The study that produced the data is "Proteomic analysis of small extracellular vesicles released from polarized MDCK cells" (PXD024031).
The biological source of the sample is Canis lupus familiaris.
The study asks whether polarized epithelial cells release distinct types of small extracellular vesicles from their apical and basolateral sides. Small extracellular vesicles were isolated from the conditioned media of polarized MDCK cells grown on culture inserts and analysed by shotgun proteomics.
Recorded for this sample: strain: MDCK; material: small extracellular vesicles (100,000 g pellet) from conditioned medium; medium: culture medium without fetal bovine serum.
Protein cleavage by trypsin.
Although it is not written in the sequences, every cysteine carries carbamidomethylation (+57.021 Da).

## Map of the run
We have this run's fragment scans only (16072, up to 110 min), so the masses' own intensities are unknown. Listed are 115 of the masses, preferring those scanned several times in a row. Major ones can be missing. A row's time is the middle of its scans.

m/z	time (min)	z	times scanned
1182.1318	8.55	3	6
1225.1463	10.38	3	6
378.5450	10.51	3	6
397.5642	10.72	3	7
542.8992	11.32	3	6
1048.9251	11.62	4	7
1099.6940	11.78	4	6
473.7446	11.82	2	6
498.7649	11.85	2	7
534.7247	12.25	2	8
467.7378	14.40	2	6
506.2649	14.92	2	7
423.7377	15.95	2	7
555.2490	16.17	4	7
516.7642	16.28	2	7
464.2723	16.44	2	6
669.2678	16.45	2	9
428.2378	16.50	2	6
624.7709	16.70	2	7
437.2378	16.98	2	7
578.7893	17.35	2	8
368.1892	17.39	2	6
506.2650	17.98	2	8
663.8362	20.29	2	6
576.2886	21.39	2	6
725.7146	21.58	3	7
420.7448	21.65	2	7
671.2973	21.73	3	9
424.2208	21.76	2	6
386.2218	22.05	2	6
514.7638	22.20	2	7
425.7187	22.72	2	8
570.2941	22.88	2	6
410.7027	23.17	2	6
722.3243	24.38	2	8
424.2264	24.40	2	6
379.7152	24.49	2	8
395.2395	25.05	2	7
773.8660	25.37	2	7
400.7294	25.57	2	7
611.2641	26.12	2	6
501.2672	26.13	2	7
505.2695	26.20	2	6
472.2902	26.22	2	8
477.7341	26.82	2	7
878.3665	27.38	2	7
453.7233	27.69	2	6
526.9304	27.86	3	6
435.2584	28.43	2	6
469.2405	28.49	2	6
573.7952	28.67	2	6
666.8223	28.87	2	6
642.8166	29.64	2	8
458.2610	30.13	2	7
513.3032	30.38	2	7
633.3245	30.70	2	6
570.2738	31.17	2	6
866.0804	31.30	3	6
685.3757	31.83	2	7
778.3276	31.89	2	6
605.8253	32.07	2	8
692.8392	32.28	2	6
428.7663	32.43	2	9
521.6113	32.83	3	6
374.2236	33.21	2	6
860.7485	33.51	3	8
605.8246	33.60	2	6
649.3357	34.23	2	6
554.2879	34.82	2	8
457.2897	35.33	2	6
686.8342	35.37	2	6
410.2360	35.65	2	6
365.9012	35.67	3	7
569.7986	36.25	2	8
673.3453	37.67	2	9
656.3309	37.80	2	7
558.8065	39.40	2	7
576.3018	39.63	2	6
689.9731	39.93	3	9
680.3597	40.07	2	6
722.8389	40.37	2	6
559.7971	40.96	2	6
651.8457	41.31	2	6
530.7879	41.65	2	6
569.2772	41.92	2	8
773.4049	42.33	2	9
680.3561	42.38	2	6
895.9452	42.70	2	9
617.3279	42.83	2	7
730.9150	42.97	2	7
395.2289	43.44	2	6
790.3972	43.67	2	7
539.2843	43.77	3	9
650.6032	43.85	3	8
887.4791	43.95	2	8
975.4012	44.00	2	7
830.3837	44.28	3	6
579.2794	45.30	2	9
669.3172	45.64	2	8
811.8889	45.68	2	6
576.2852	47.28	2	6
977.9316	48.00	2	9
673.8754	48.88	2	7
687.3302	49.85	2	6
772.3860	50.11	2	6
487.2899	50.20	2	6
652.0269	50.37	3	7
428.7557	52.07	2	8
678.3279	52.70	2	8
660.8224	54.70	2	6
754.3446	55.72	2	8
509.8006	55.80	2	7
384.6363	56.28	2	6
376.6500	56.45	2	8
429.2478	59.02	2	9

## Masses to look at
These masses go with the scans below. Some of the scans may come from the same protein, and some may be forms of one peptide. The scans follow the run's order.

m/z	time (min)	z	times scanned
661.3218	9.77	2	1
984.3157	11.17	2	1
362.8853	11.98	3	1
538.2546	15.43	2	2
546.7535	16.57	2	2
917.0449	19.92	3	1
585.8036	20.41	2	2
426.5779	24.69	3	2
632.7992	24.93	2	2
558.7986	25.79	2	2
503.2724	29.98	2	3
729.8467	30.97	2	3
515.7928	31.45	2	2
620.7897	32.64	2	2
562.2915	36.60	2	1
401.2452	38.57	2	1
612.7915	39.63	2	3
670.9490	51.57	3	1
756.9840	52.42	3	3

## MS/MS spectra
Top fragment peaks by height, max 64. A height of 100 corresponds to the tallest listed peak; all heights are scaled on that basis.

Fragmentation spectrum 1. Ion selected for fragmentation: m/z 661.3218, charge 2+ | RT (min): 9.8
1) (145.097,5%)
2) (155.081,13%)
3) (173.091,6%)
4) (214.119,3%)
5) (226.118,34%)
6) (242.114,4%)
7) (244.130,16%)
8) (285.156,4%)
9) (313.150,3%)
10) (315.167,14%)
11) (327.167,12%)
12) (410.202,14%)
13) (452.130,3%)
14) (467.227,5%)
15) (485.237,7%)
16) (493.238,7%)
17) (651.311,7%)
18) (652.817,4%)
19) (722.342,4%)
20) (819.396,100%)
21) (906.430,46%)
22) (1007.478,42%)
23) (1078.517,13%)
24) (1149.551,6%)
Fragment matches: 493.238 [y5] | 651.311 [y7] | 722.342 [y8] | 819.396 [y9] | 410.202 [y9(2+)] | 906.430 [y10] | 1007.478 [y11] | 1078.517 [y12] | 1149.551 [y13] | 173.091 [b2] | 244.130 [b3] | 315.167 [b4] | 155.081 [b2-H2O] | 226.118 [b3-H2O] | 485.237 [b6-H2O] | 145.097 [a2] | 327.167 [PASA internal]
Candidate: ATAATSPASAGSSSR
Match confidence: 99%
Not ruled out: none found

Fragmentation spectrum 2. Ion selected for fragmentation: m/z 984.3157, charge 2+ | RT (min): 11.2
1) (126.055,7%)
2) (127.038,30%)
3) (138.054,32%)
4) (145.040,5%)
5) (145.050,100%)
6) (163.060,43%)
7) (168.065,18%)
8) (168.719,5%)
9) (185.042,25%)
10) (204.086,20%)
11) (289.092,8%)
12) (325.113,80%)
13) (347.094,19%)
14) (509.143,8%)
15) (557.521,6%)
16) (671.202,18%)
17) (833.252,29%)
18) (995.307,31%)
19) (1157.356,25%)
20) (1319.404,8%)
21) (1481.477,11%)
Fragment matches: none made
Candidate: unassigned

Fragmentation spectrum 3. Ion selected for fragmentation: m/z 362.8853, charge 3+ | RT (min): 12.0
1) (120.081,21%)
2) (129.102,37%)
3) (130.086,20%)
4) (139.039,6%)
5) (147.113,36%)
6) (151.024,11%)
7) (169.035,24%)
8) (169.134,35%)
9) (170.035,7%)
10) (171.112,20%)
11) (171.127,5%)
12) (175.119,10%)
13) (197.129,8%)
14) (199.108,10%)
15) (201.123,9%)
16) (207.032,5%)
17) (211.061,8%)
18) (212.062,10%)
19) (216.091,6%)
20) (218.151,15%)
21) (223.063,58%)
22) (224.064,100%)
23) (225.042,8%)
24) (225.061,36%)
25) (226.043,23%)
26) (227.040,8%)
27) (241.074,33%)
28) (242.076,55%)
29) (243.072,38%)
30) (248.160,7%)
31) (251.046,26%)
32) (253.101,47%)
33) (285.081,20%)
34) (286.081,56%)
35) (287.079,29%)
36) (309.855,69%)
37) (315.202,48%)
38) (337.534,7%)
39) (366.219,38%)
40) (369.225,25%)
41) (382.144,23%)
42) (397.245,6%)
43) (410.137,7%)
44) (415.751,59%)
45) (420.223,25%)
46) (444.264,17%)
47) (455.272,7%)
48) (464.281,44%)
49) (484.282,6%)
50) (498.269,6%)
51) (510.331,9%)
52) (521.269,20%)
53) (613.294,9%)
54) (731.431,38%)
Fragment matches: none made
Candidate: no peptide assigned

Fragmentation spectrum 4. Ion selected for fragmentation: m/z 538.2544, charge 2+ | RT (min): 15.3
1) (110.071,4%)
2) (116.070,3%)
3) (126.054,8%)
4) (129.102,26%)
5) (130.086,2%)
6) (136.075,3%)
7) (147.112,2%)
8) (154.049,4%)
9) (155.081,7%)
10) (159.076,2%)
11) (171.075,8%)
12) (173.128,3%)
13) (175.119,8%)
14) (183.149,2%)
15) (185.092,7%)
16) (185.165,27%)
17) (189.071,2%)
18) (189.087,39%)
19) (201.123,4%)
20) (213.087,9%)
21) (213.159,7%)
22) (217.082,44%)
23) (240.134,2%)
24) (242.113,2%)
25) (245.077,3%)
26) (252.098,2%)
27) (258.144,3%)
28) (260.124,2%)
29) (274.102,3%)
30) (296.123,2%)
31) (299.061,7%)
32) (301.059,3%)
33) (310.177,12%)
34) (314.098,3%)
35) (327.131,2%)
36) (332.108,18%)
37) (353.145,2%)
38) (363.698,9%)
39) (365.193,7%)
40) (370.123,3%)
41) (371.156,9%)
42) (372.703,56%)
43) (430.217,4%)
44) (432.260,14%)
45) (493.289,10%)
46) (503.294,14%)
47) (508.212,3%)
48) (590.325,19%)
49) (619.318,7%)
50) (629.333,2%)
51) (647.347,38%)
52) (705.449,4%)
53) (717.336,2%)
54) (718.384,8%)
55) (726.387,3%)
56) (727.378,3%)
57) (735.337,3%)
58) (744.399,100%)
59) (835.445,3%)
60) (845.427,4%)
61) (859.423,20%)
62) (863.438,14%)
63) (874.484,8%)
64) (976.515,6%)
Fragment matches: 175.119 [y1] | 432.260 [y4] | 503.294 [y5] | 590.325 [y6] | 647.347 [y7] | 744.399 [y8] | 372.703 [y8(2+)] | 859.423 [y9] | 430.217 [y9(2+)] | 217.082 [b2] | 332.108 [b3] | 629.333 [y7-H2O] | 726.387 [y8-H2O] | 727.378 [y8-NH3] | 363.698 [y8-H2O(2+)] | 314.098 [b3-H2O] | 189.087 [a2] | 155.081 [PG internal] | 159.076 [SA internal] | 173.128 [SI-CO internal] | 185.092 [DP-CO internal] | 201.123 [SI internal] | 213.087 [DP internal] | 240.134 [GSI-H2O internal] | 242.113 [PGS internal] | 245.077 [ED internal] | 258.144 [GSI internal]
Candidate: SEDPGSAGSIR
Match confidence: 99%
Not ruled out: none found

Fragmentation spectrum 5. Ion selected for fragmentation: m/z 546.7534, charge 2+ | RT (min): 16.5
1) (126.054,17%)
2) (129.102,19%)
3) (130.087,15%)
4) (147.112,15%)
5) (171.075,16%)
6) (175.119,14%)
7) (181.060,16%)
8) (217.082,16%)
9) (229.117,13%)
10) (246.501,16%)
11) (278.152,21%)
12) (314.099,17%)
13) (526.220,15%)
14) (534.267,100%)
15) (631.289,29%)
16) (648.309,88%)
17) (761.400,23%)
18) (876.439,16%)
Fragment matches: 147.112 [y1] | 278.152 [y2] | 534.267 [y5] | 648.309 [y6] | 761.400 [y7] | 217.082 [b2] | 129.102 [y1-H2O] | 130.087 [y1-NH3] | 631.289 [y6-NH3] | 314.099 [b3-H2O] | 229.117 [DL internal]
Candidate: ESDLNGAQMK
Match confidence: 99%
Not ruled out: none found

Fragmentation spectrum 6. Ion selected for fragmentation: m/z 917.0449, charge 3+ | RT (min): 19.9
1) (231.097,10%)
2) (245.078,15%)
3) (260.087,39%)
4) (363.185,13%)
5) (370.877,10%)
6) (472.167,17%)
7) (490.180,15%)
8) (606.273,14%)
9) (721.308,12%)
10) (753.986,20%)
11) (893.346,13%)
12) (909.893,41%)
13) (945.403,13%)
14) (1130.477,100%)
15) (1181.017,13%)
Fragment matches: 363.185 [y3] | 606.273 [y5] | 721.308 [y6] | 893.346 [y8] | 909.893 [y17(2+)] | 945.403 [y18(2+)] | 1130.477 [y22(2+)] | 1181.017 [y23(2+)] | 260.087 [b3] | 490.180 [b5] | 231.097 [y4-NH3(2+)] | 472.167 [b5-H2O] | 245.078 [DE internal]
Candidate: SGDETPGSEAPGDKAAEEQGDDQDSEK
Match confidence: 90%
Not ruled out: none found

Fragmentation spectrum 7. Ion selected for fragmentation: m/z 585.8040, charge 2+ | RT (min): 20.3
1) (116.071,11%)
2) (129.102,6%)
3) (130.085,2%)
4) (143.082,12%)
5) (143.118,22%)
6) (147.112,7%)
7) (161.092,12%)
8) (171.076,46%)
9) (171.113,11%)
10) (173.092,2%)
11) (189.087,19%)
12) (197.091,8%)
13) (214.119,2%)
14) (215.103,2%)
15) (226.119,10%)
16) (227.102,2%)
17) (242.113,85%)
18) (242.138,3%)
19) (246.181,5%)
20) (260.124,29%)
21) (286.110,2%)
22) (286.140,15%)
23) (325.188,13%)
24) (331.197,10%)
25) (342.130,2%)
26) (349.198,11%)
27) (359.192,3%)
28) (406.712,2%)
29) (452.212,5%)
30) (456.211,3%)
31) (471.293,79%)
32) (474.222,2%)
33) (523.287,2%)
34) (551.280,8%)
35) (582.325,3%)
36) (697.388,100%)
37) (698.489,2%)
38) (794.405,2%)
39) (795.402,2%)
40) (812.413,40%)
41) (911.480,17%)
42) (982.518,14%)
Fragment matches: 147.112 [y1] | 246.181 [y2] | 471.293 [y4] | 697.388 [y6] | 349.198 [y6(2+)] | 812.413 [y7] | 406.712 [y7(2+)] | 911.480 [y8] | 982.518 [y9] | 189.087 [b2] | 260.124 [b3] | 359.192 [b4] | 474.222 [b5] | 129.102 [y1-H2O] | 130.085 [y1-NH3] | 582.325 [y5-H2O] | 794.405 [y7-H2O] | 171.076 [b2-H2O] | 242.113 [b3-H2O] | 456.211 [b5-H2O] | 161.092 [a2] | 331.197 [a4] | 143.118 [AV-CO internal] | 171.113 [AV internal] | 173.092 [TA internal] | 215.103 [VD internal] | 226.119 [PQ internal] | 227.102 [PE internal] | 286.140 [AVD internal] | 325.188 [PQV internal] | 342.130 [DPE internal] | 452.212 [PEPQ internal] | 551.280 [PEPQV internal]
Candidate: STAVDPEPQVK
Match confidence: 99%
Not ruled out: none found

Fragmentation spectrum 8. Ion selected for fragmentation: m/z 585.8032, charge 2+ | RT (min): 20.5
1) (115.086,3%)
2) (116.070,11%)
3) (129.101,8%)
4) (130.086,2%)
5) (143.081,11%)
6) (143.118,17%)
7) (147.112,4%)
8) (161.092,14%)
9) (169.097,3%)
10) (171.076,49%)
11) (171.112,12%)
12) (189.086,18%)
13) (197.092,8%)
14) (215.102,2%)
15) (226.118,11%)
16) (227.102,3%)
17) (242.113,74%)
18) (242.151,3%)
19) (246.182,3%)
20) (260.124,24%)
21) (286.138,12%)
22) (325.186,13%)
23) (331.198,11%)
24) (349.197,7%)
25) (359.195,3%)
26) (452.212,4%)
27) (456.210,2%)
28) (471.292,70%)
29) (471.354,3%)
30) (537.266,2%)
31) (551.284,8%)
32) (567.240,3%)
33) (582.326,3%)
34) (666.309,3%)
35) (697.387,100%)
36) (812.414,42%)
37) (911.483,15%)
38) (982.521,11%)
The same precursor as scan 7 and at about the same time. Shared peaks include that scan's y1, y2, y4, y6, y6(2+), y7, y8 and y9.
Fragment matches: 147.112 [y1] | 246.182 [y2] | 471.292 [y4] | 697.387 [y6] | 349.197 [y6(2+)] | 812.414 [y7] | 911.483 [y8] | 982.521 [y9] | 189.086 [b2] | 260.124 [b3] | 359.195 [b4] | 129.101 [y1-H2O] | 130.086 [y1-NH3] | 582.326 [y5-H2O] | 171.076 [b2-H2O] | 242.113 [b3-H2O] | 456.210 [b5-H2O] | 161.092 [a2] | 331.198 [a4] | 143.118 [AV-CO internal] | 171.112 [AV internal] | 215.102 [VD internal] | 226.118 [PQ internal] | 227.102 [PE internal] | 286.138 [AVD internal] | 325.186 [PQV internal] | 452.212 [PEPQ internal] | 551.284 [PEPQV internal]
Candidate: STAVDPEPQVK
Match confidence: 99%
Not ruled out: none found

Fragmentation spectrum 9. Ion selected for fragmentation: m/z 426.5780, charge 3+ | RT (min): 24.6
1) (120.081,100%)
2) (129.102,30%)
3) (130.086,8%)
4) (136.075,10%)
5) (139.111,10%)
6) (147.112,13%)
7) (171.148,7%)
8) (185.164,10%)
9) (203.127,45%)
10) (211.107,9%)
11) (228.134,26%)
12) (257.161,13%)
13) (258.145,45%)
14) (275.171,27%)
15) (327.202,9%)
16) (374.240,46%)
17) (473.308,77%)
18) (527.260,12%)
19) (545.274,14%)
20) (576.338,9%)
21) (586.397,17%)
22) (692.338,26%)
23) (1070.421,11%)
Fragment matches: 147.112 [y1] | 275.171 [y2] | 374.240 [y3] | 473.308 [y4] | 586.397 [y5] | 545.274 [b7] | 692.338 [b8] | 129.102 [y1-H2O] | 130.086 [y1-NH3] | 257.161 [y2-H2O] | 258.145 [y2-NH3] | 527.260 [b7-H2O] | 228.134 [VQ internal] | 327.202 [VVQ internal] | 120.081 [immonium F]
Candidate: GKGASGSFIVVQK
Match confidence: 99%
Not ruled out: none found

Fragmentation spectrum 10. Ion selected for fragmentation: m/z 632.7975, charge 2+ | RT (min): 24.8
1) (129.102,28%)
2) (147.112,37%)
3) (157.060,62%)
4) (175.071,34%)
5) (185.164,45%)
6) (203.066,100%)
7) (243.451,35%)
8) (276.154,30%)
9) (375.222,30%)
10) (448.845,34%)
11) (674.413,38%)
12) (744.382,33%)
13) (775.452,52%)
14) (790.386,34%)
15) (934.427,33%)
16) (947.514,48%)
Fragment matches: 147.112 [y1] | 276.154 [y2] | 375.222 [y3] | 674.413 [y6] | 775.452 [y7] | 203.066 [b2] | 129.102 [y1-H2O] | 175.071 [a2]
Candidate: SDDGDTSVIVEK
Match confidence: 99%
Not ruled out: none found

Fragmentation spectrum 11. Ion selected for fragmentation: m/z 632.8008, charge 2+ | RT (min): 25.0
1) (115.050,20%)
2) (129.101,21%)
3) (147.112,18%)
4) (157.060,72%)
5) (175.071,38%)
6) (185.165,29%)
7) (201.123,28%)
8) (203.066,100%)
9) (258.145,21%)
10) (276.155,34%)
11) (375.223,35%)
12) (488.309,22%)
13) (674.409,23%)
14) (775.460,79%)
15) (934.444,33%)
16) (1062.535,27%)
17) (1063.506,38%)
The same precursor as scan 10 and at about the same time. Shared peaks include that scan's b2, y1, y2, y3, y6 and y7.
Fragment matches: 147.112 [y1] | 276.155 [y2] | 375.223 [y3] | 488.309 [y4] | 674.409 [y6] | 775.460 [y7] | 1062.535 [y10] | 203.066 [b2] | 129.101 [y1-H2O] | 258.145 [y2-H2O] | 175.071 [a2]
Candidate: SDDGDTSVIVEK
Match confidence: 99%
Not ruled out: none found

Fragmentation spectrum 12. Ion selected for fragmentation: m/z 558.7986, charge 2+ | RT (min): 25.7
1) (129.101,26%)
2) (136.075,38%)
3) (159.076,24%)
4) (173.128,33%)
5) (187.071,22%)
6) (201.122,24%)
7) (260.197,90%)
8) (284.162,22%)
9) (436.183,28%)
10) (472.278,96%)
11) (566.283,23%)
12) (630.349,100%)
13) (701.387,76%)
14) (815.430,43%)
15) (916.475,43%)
Fragment matches: 260.197 [y2] | 472.278 [y4] | 630.349 [y6] | 701.387 [y7] | 815.430 [y8] | 916.475 [y9] | 201.122 [b2] | 129.101 [y1-H2O] | 284.162 [b3-H2O] | 173.128 [a2] | 159.076 [AS internal]
Candidate: LSTNASAPDLK
Match confidence: 99%
Not ruled out: none found

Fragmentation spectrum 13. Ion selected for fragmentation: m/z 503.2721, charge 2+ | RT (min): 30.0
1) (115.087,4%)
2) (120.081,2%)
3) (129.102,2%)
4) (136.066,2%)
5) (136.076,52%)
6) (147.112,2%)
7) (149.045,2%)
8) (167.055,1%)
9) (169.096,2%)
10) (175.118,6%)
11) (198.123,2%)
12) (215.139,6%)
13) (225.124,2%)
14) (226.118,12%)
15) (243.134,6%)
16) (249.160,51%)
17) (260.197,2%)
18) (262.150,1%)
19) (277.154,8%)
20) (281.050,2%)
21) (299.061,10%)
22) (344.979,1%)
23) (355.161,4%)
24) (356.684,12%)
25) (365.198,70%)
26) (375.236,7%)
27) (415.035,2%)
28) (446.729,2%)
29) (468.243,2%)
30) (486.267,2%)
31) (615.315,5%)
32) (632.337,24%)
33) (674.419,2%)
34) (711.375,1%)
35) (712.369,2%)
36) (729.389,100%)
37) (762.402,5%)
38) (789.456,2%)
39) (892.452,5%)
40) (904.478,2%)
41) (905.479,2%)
Fragment matches: 175.118 [y1] | 262.150 [y2] | 375.236 [y3] | 632.337 [y5] | 729.389 [y6] | 365.198 [y6(2+)] | 892.452 [y7] | 446.729 [y7(2+)] | 277.154 [b2] | 486.267 [y4-H2O] | 615.315 [y5-NH3] | 711.375 [y6-H2O] | 356.684 [y6-NH3(2+)] | 249.160 [a2] | 198.123 [PQ-CO internal] | 215.139 [EL-CO internal] | 225.124 [EL-H2O internal] | 226.118 [PQ internal] | 243.134 [EL internal] | 355.161 [PQE internal] | 468.243 [PQEL internal] | 136.076 [immonium Y]
Candidate: IYPQELSR
Match confidence: 99%
Not ruled out: none found

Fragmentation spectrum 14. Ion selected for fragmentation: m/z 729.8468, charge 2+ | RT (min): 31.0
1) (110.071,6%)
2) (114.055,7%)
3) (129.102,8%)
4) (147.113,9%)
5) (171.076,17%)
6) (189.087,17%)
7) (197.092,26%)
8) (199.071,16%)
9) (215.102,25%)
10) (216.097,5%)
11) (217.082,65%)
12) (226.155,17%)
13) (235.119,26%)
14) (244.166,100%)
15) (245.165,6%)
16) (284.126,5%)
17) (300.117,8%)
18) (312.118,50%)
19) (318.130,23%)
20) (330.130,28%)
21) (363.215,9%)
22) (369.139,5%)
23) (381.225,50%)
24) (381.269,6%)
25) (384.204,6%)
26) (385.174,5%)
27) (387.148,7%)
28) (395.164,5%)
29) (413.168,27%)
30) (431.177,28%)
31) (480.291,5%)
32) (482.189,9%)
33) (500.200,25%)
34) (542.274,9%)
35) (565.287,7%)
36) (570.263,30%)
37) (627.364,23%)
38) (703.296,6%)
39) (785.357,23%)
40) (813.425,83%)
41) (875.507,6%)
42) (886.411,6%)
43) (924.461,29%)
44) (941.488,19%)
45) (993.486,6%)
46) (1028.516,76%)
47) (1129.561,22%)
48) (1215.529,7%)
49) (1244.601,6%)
Fragment matches: 147.113 [y1] | 244.166 [y2] | 381.225 [y3] | 480.291 [y4] | 627.364 [y5] | 813.425 [y7] | 941.488 [y8] | 1028.516 [y9] | 1129.561 [y10] | 565.287 [y10(2+)] | 1244.601 [y11] | 114.055 [b1] | 215.102 [b2] | 330.130 [b3] | 431.177 [b4] | 703.296 [b7] | 1215.529 [b11] | 129.102 [y1-H2O] | 226.155 [y2-H2O] | 363.215 [y3-H2O] | 924.461 [y8-NH3] | 197.092 [b2-H2O] | 312.118 [b3-H2O] | 413.168 [b4-H2O] | 500.200 [b5-H2O] | 171.076 [TS-H2O internal] | 189.087 [TS internal] | 199.071 [TD-H2O internal] | 216.097 [SQ internal] | 217.082 [TD internal] | 235.119 [HP internal] | 300.117 [TDT-H2O internal] | 318.130 [TDT internal] | 384.204 [FVH internal] | 110.071 [immonium H]
Candidate: [Acetyl]-ATDTSQGEFVHPK
Match confidence: 99%
Not ruled out: none found

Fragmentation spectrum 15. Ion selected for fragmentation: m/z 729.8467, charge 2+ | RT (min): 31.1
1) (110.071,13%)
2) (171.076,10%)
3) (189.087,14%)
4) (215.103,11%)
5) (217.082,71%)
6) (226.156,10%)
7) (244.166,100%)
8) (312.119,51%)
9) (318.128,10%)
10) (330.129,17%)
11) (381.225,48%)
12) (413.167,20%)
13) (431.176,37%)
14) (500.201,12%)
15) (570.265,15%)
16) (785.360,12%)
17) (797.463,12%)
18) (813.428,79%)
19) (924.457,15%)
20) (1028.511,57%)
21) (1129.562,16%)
The same precursor as scan 14 and at about the same time. Recurring here: scan 14's b2, b3, b4, y2, y3, y7, y9 and y10.
Fragment matches: 244.166 [y2] | 381.225 [y3] | 813.428 [y7] | 1028.511 [y9] | 1129.562 [y10] | 215.103 [b2] | 330.129 [b3] | 431.176 [b4] | 226.156 [y2-H2O] | 924.457 [y8-NH3] | 312.119 [b3-H2O] | 413.167 [b4-H2O] | 500.201 [b5-H2O] | 171.076 [TS-H2O internal] | 189.087 [TS internal] | 217.082 [TD internal] | 318.128 [TDT internal] | 110.071 [immonium H]
Candidate: [Acetyl]-ATDTSQGEFVHPK
Match confidence: 99%
Not ruled out: none found

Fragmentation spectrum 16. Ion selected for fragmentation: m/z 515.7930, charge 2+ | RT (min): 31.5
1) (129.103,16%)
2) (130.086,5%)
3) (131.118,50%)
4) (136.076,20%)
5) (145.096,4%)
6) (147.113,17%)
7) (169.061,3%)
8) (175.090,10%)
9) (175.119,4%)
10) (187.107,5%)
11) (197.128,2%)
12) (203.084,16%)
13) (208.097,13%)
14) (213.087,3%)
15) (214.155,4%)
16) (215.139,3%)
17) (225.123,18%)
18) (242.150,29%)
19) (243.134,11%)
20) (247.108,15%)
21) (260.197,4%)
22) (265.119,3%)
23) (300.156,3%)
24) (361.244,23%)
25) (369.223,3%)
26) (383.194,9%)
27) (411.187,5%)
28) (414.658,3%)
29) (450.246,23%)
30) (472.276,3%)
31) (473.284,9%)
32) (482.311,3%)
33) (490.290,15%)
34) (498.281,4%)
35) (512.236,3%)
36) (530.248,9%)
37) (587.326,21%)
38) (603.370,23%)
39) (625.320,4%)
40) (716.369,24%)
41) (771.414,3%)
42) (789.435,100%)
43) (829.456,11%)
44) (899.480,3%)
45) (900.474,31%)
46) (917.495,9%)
Fragment matches: 147.113 [y1] | 260.197 [y2] | 361.244 [y3] | 490.290 [y4] | 603.370 [y5] | 789.435 [y7] | 917.495 [y8] | 242.150 [b2] | 129.103 [y1-H2O] | 130.086 [y1-NH3] | 472.276 [y4-H2O] | 899.480 [y8-H2O] | 900.474 [y8-NH3] | 450.246 [y8-H2O(2+)] | 225.123 [b2-NH3] | 411.187 [b4-NH3] | 214.155 [a2] | 197.128 [TL-H2O internal] | 215.139 [TL internal] | 243.134 [EI internal] | 300.156 [GEI internal]
Candidate: LQGEIETLK
Match confidence: 99%
Not ruled out: none found
Likely interfering peptide: MALENGGLAR (2+), giving 175.119 [y1] | 203.084 [b2] | 473.284 [y5] | 587.326 [y6] | 716.369 [y7] | 829.456 [y8]

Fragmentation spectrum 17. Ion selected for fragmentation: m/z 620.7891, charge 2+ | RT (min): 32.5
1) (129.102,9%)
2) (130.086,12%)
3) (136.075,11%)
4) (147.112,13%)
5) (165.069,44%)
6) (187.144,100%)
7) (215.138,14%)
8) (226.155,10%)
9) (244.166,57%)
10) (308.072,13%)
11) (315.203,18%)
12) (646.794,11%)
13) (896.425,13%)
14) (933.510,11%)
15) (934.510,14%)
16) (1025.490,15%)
Fragment matches: 147.112 [y1] | 244.166 [y2] | 315.203 [y3] | 933.510 [y9] | 308.072 [b2] | 129.102 [y1-H2O] | 130.086 [y1-NH3] | 226.155 [y2-H2O]
Candidate: M[Oxidation]CGETAFIAPK
Match confidence: 90%
Not ruled out: none found

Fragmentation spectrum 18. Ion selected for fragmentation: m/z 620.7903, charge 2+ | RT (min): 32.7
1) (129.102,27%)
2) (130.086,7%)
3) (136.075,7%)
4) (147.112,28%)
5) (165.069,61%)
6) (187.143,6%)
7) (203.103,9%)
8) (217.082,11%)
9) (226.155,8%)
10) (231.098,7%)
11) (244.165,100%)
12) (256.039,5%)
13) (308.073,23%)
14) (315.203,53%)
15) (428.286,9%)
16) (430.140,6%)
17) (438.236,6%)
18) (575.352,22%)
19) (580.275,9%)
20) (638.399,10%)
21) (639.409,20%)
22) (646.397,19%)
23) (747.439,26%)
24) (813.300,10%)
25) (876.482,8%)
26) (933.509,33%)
Same precursor as scan 17 and at about the same time. Recurring here: scan 17's b2, y1, y2, y3 and y9.
Fragment matches: 147.112 [y1] | 244.165 [y2] | 315.203 [y3] | 428.286 [y4] | 575.352 [y5] | 646.397 [y6] | 747.439 [y7] | 876.482 [y8] | 933.509 [y9] | 308.073 [b2] | 813.300 [b7] | 129.102 [y1-H2O] | 130.086 [y1-NH3] | 226.155 [y2-H2O] | 430.140 [b4-CH4SO] | 203.103 [ET-CO internal] | 231.098 [ET internal]
Candidate: M[Oxidation]CGETAFIAPK
Match confidence: 99%
Not ruled out: none found

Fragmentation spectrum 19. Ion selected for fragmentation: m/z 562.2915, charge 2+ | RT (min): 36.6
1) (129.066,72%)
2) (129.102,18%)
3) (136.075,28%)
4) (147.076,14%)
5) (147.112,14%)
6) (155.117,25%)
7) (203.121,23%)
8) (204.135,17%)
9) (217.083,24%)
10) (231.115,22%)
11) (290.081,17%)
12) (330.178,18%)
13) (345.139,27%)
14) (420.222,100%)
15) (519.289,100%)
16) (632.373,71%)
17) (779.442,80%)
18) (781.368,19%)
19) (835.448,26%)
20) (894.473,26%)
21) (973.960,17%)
Fragment matches: 420.222 [y4] | 519.289 [y5] | 632.373 [y6] | 779.442 [y7] | 217.083 [b2] | 345.139 [b3]
Candidate: TDQFLVGTSR
Match confidence: 99%
Not ruled out: none found

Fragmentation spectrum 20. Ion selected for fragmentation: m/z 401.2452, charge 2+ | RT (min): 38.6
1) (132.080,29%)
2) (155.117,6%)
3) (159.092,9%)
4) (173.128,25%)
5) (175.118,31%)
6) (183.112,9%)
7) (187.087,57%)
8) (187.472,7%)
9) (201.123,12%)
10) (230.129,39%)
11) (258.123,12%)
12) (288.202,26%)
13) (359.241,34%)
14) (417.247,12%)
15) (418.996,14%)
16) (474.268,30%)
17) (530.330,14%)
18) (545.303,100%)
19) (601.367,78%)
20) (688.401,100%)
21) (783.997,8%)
Fragment matches: 175.118 [y1] | 288.202 [y2] | 417.247 [y3] | 530.330 [y4] | 601.367 [y5] | 688.401 [y6] | 201.123 [b2] | 183.112 [b2-H2O] | 173.128 [a2]
Candidate: LSALELR
Match confidence: 99%
Not ruled out: none found

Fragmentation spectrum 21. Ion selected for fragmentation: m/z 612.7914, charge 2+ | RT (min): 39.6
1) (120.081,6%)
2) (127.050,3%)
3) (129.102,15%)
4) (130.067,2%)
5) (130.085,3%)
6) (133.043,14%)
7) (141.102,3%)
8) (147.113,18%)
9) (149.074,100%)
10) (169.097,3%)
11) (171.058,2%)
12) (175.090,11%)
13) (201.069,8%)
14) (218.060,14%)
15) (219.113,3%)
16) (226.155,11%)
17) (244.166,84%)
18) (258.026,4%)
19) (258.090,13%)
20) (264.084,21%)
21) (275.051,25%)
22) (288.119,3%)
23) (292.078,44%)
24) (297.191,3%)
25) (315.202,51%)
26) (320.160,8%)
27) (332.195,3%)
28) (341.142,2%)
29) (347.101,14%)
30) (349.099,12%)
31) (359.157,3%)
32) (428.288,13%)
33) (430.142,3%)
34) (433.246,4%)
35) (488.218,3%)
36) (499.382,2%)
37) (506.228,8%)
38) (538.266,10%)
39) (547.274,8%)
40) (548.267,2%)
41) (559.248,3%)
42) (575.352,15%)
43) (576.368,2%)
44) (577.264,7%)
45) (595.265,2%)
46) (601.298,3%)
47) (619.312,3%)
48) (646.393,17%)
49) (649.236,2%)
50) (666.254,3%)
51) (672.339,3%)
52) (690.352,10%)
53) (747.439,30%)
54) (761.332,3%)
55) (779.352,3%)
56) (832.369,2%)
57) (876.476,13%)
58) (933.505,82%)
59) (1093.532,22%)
Relative to scan 17, this peptide measures about 16.00 Da lighter. Shared peaks include that scan's y1, y2, y3 and y9. Shifted by that mass: that scan's b2 to 292.078.
Fragment matches: 147.113 [y1] | 244.166 [y2] | 315.202 [y3] | 428.288 [y4] | 575.352 [y5] | 646.393 [y6] | 747.439 [y7] | 876.476 [y8] | 933.505 [y9] | 1093.532 [y10] | 547.274 [y10(2+)] | 292.078 [b2] | 349.099 [b3] | 129.102 [y1-H2O] | 130.085 [y1-NH3] | 226.155 [y2-H2O] | 297.191 [y3-H2O] | 538.266 [y10-H2O(2+)] | 264.084 [a2] | 141.102 [AP-CO internal] | 169.097 [AP internal] | 218.060 [CG internal] | 219.113 [AF internal] | 288.119 [GET internal] | 320.160 [TAF internal] | 332.195 [AFI internal] | 347.101 [CGE internal] | 359.157 [GETA internal] | 433.246 [TAFI internal] | 120.081 [immonium F] | 133.043 [immonium C(cam)]
Candidate: MCGETAFIAPK
Match confidence: 99%
Not ruled out: none found

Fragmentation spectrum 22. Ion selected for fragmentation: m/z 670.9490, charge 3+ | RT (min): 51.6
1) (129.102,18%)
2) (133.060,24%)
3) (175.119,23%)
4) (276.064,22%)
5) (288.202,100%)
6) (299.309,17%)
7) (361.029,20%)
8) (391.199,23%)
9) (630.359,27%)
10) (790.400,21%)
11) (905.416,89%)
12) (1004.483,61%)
Fragment matches: 175.119 [y1] | 288.202 [y2] | 630.359 [y6] | 790.400 [y7] | 905.416 [y8] | 1004.483 [y9] | 276.064 [b2]
Candidate: DCACSQEGVVDCGGIDLR
Match confidence: 90%
Not ruled out: none found

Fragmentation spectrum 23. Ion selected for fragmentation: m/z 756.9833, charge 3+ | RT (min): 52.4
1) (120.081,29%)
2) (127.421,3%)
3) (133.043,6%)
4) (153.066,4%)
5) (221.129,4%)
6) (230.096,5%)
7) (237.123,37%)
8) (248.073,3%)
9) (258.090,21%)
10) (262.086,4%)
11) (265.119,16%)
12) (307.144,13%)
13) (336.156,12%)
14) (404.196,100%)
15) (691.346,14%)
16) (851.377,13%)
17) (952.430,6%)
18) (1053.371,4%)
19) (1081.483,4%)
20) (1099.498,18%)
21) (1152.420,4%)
Fragment matches: 307.144 [y2] | 404.196 [y3] | 691.346 [y6] | 851.377 [y7] | 952.430 [y8] | 1099.498 [y9] | 265.119 [b2] | 336.156 [b3] | 1081.483 [y9-H2O] | 1053.371 [b10-H2O] | 237.123 [a2] | 230.096 [PC-CO internal] | 258.090 [PC internal] | 262.086 [CT internal] | 120.081 [immonium F] | 133.043 [immonium C(cam)]
Candidate: TYAAGCEGCTVFTCSSIPCK
Match confidence: 90%
Not ruled out: none found

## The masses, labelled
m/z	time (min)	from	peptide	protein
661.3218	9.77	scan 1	ATAATSPASAGSSSR	MAP4
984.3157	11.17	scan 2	unassigned	-
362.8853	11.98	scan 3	unassigned	-
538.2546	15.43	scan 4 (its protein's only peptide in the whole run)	SEDPGSAGSIR	ATP5IF1 (rests on one peptide)
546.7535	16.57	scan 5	ESDLNGAQMK	LMNB1
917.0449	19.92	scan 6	SGDETPGSEAPGDKAAEEQGDDQDSEK	HNRNPUL2
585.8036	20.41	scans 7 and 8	STAVDPEPQVK	HP1BP3
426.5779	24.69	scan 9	GKGASGSFIVVQK	HP1BP3
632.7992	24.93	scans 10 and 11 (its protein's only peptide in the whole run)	SDDGDTSVIVEK	STX2 (rests on one peptide)
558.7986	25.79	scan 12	LSTNASAPDLK	MAP4
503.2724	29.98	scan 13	IYPQELSR	PODN
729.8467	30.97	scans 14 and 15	[Acetyl]-ATDTSQGEFVHPK	HP1BP3
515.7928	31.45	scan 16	LQGEIETLK	bst2-1
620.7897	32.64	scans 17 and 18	M[Oxidation]CGETAFIAPK	CRACD
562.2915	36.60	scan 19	TDQFLVGTSR	EML4
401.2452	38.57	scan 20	LSALELR	EML4
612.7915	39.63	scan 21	MCGETAFIAPK	CRACD
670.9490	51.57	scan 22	DCACSQEGVVDCGGIDLR	PODN
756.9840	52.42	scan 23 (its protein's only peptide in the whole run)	TYAAGCEGCTVFTCSSIPCK	TIMP1 (rests on one peptide)

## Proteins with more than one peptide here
- Scans 1 and 12: 2 peptides of Microtubule-associated protein (MAP4, A0A8C0P3H4). These scans cover residues 2021-2035 and 2135-2145 of its 2363 residues.
- Scans 7, 8, 9, 14 and 15: 3 peptides of Heterochromatin protein 1-binding protein 3 (HP1BP3, A0A8I3N1I6). These scans cover residues 2-14, 226-238 and 253-263 of its 558 residues.
- Scans 13 and 22: 2 peptides of Podocan (PODN, A0A8C0MCL0). These scans cover residues 123-140 and 163-170 of its 666 residues.
- Scans 19 and 20: 2 peptides of Echinoderm microtubule-associated protein-like 4 (EML4, A0A8C0TUU9). These scans cover residues 38-44 and 588-597 of its 1006 residues.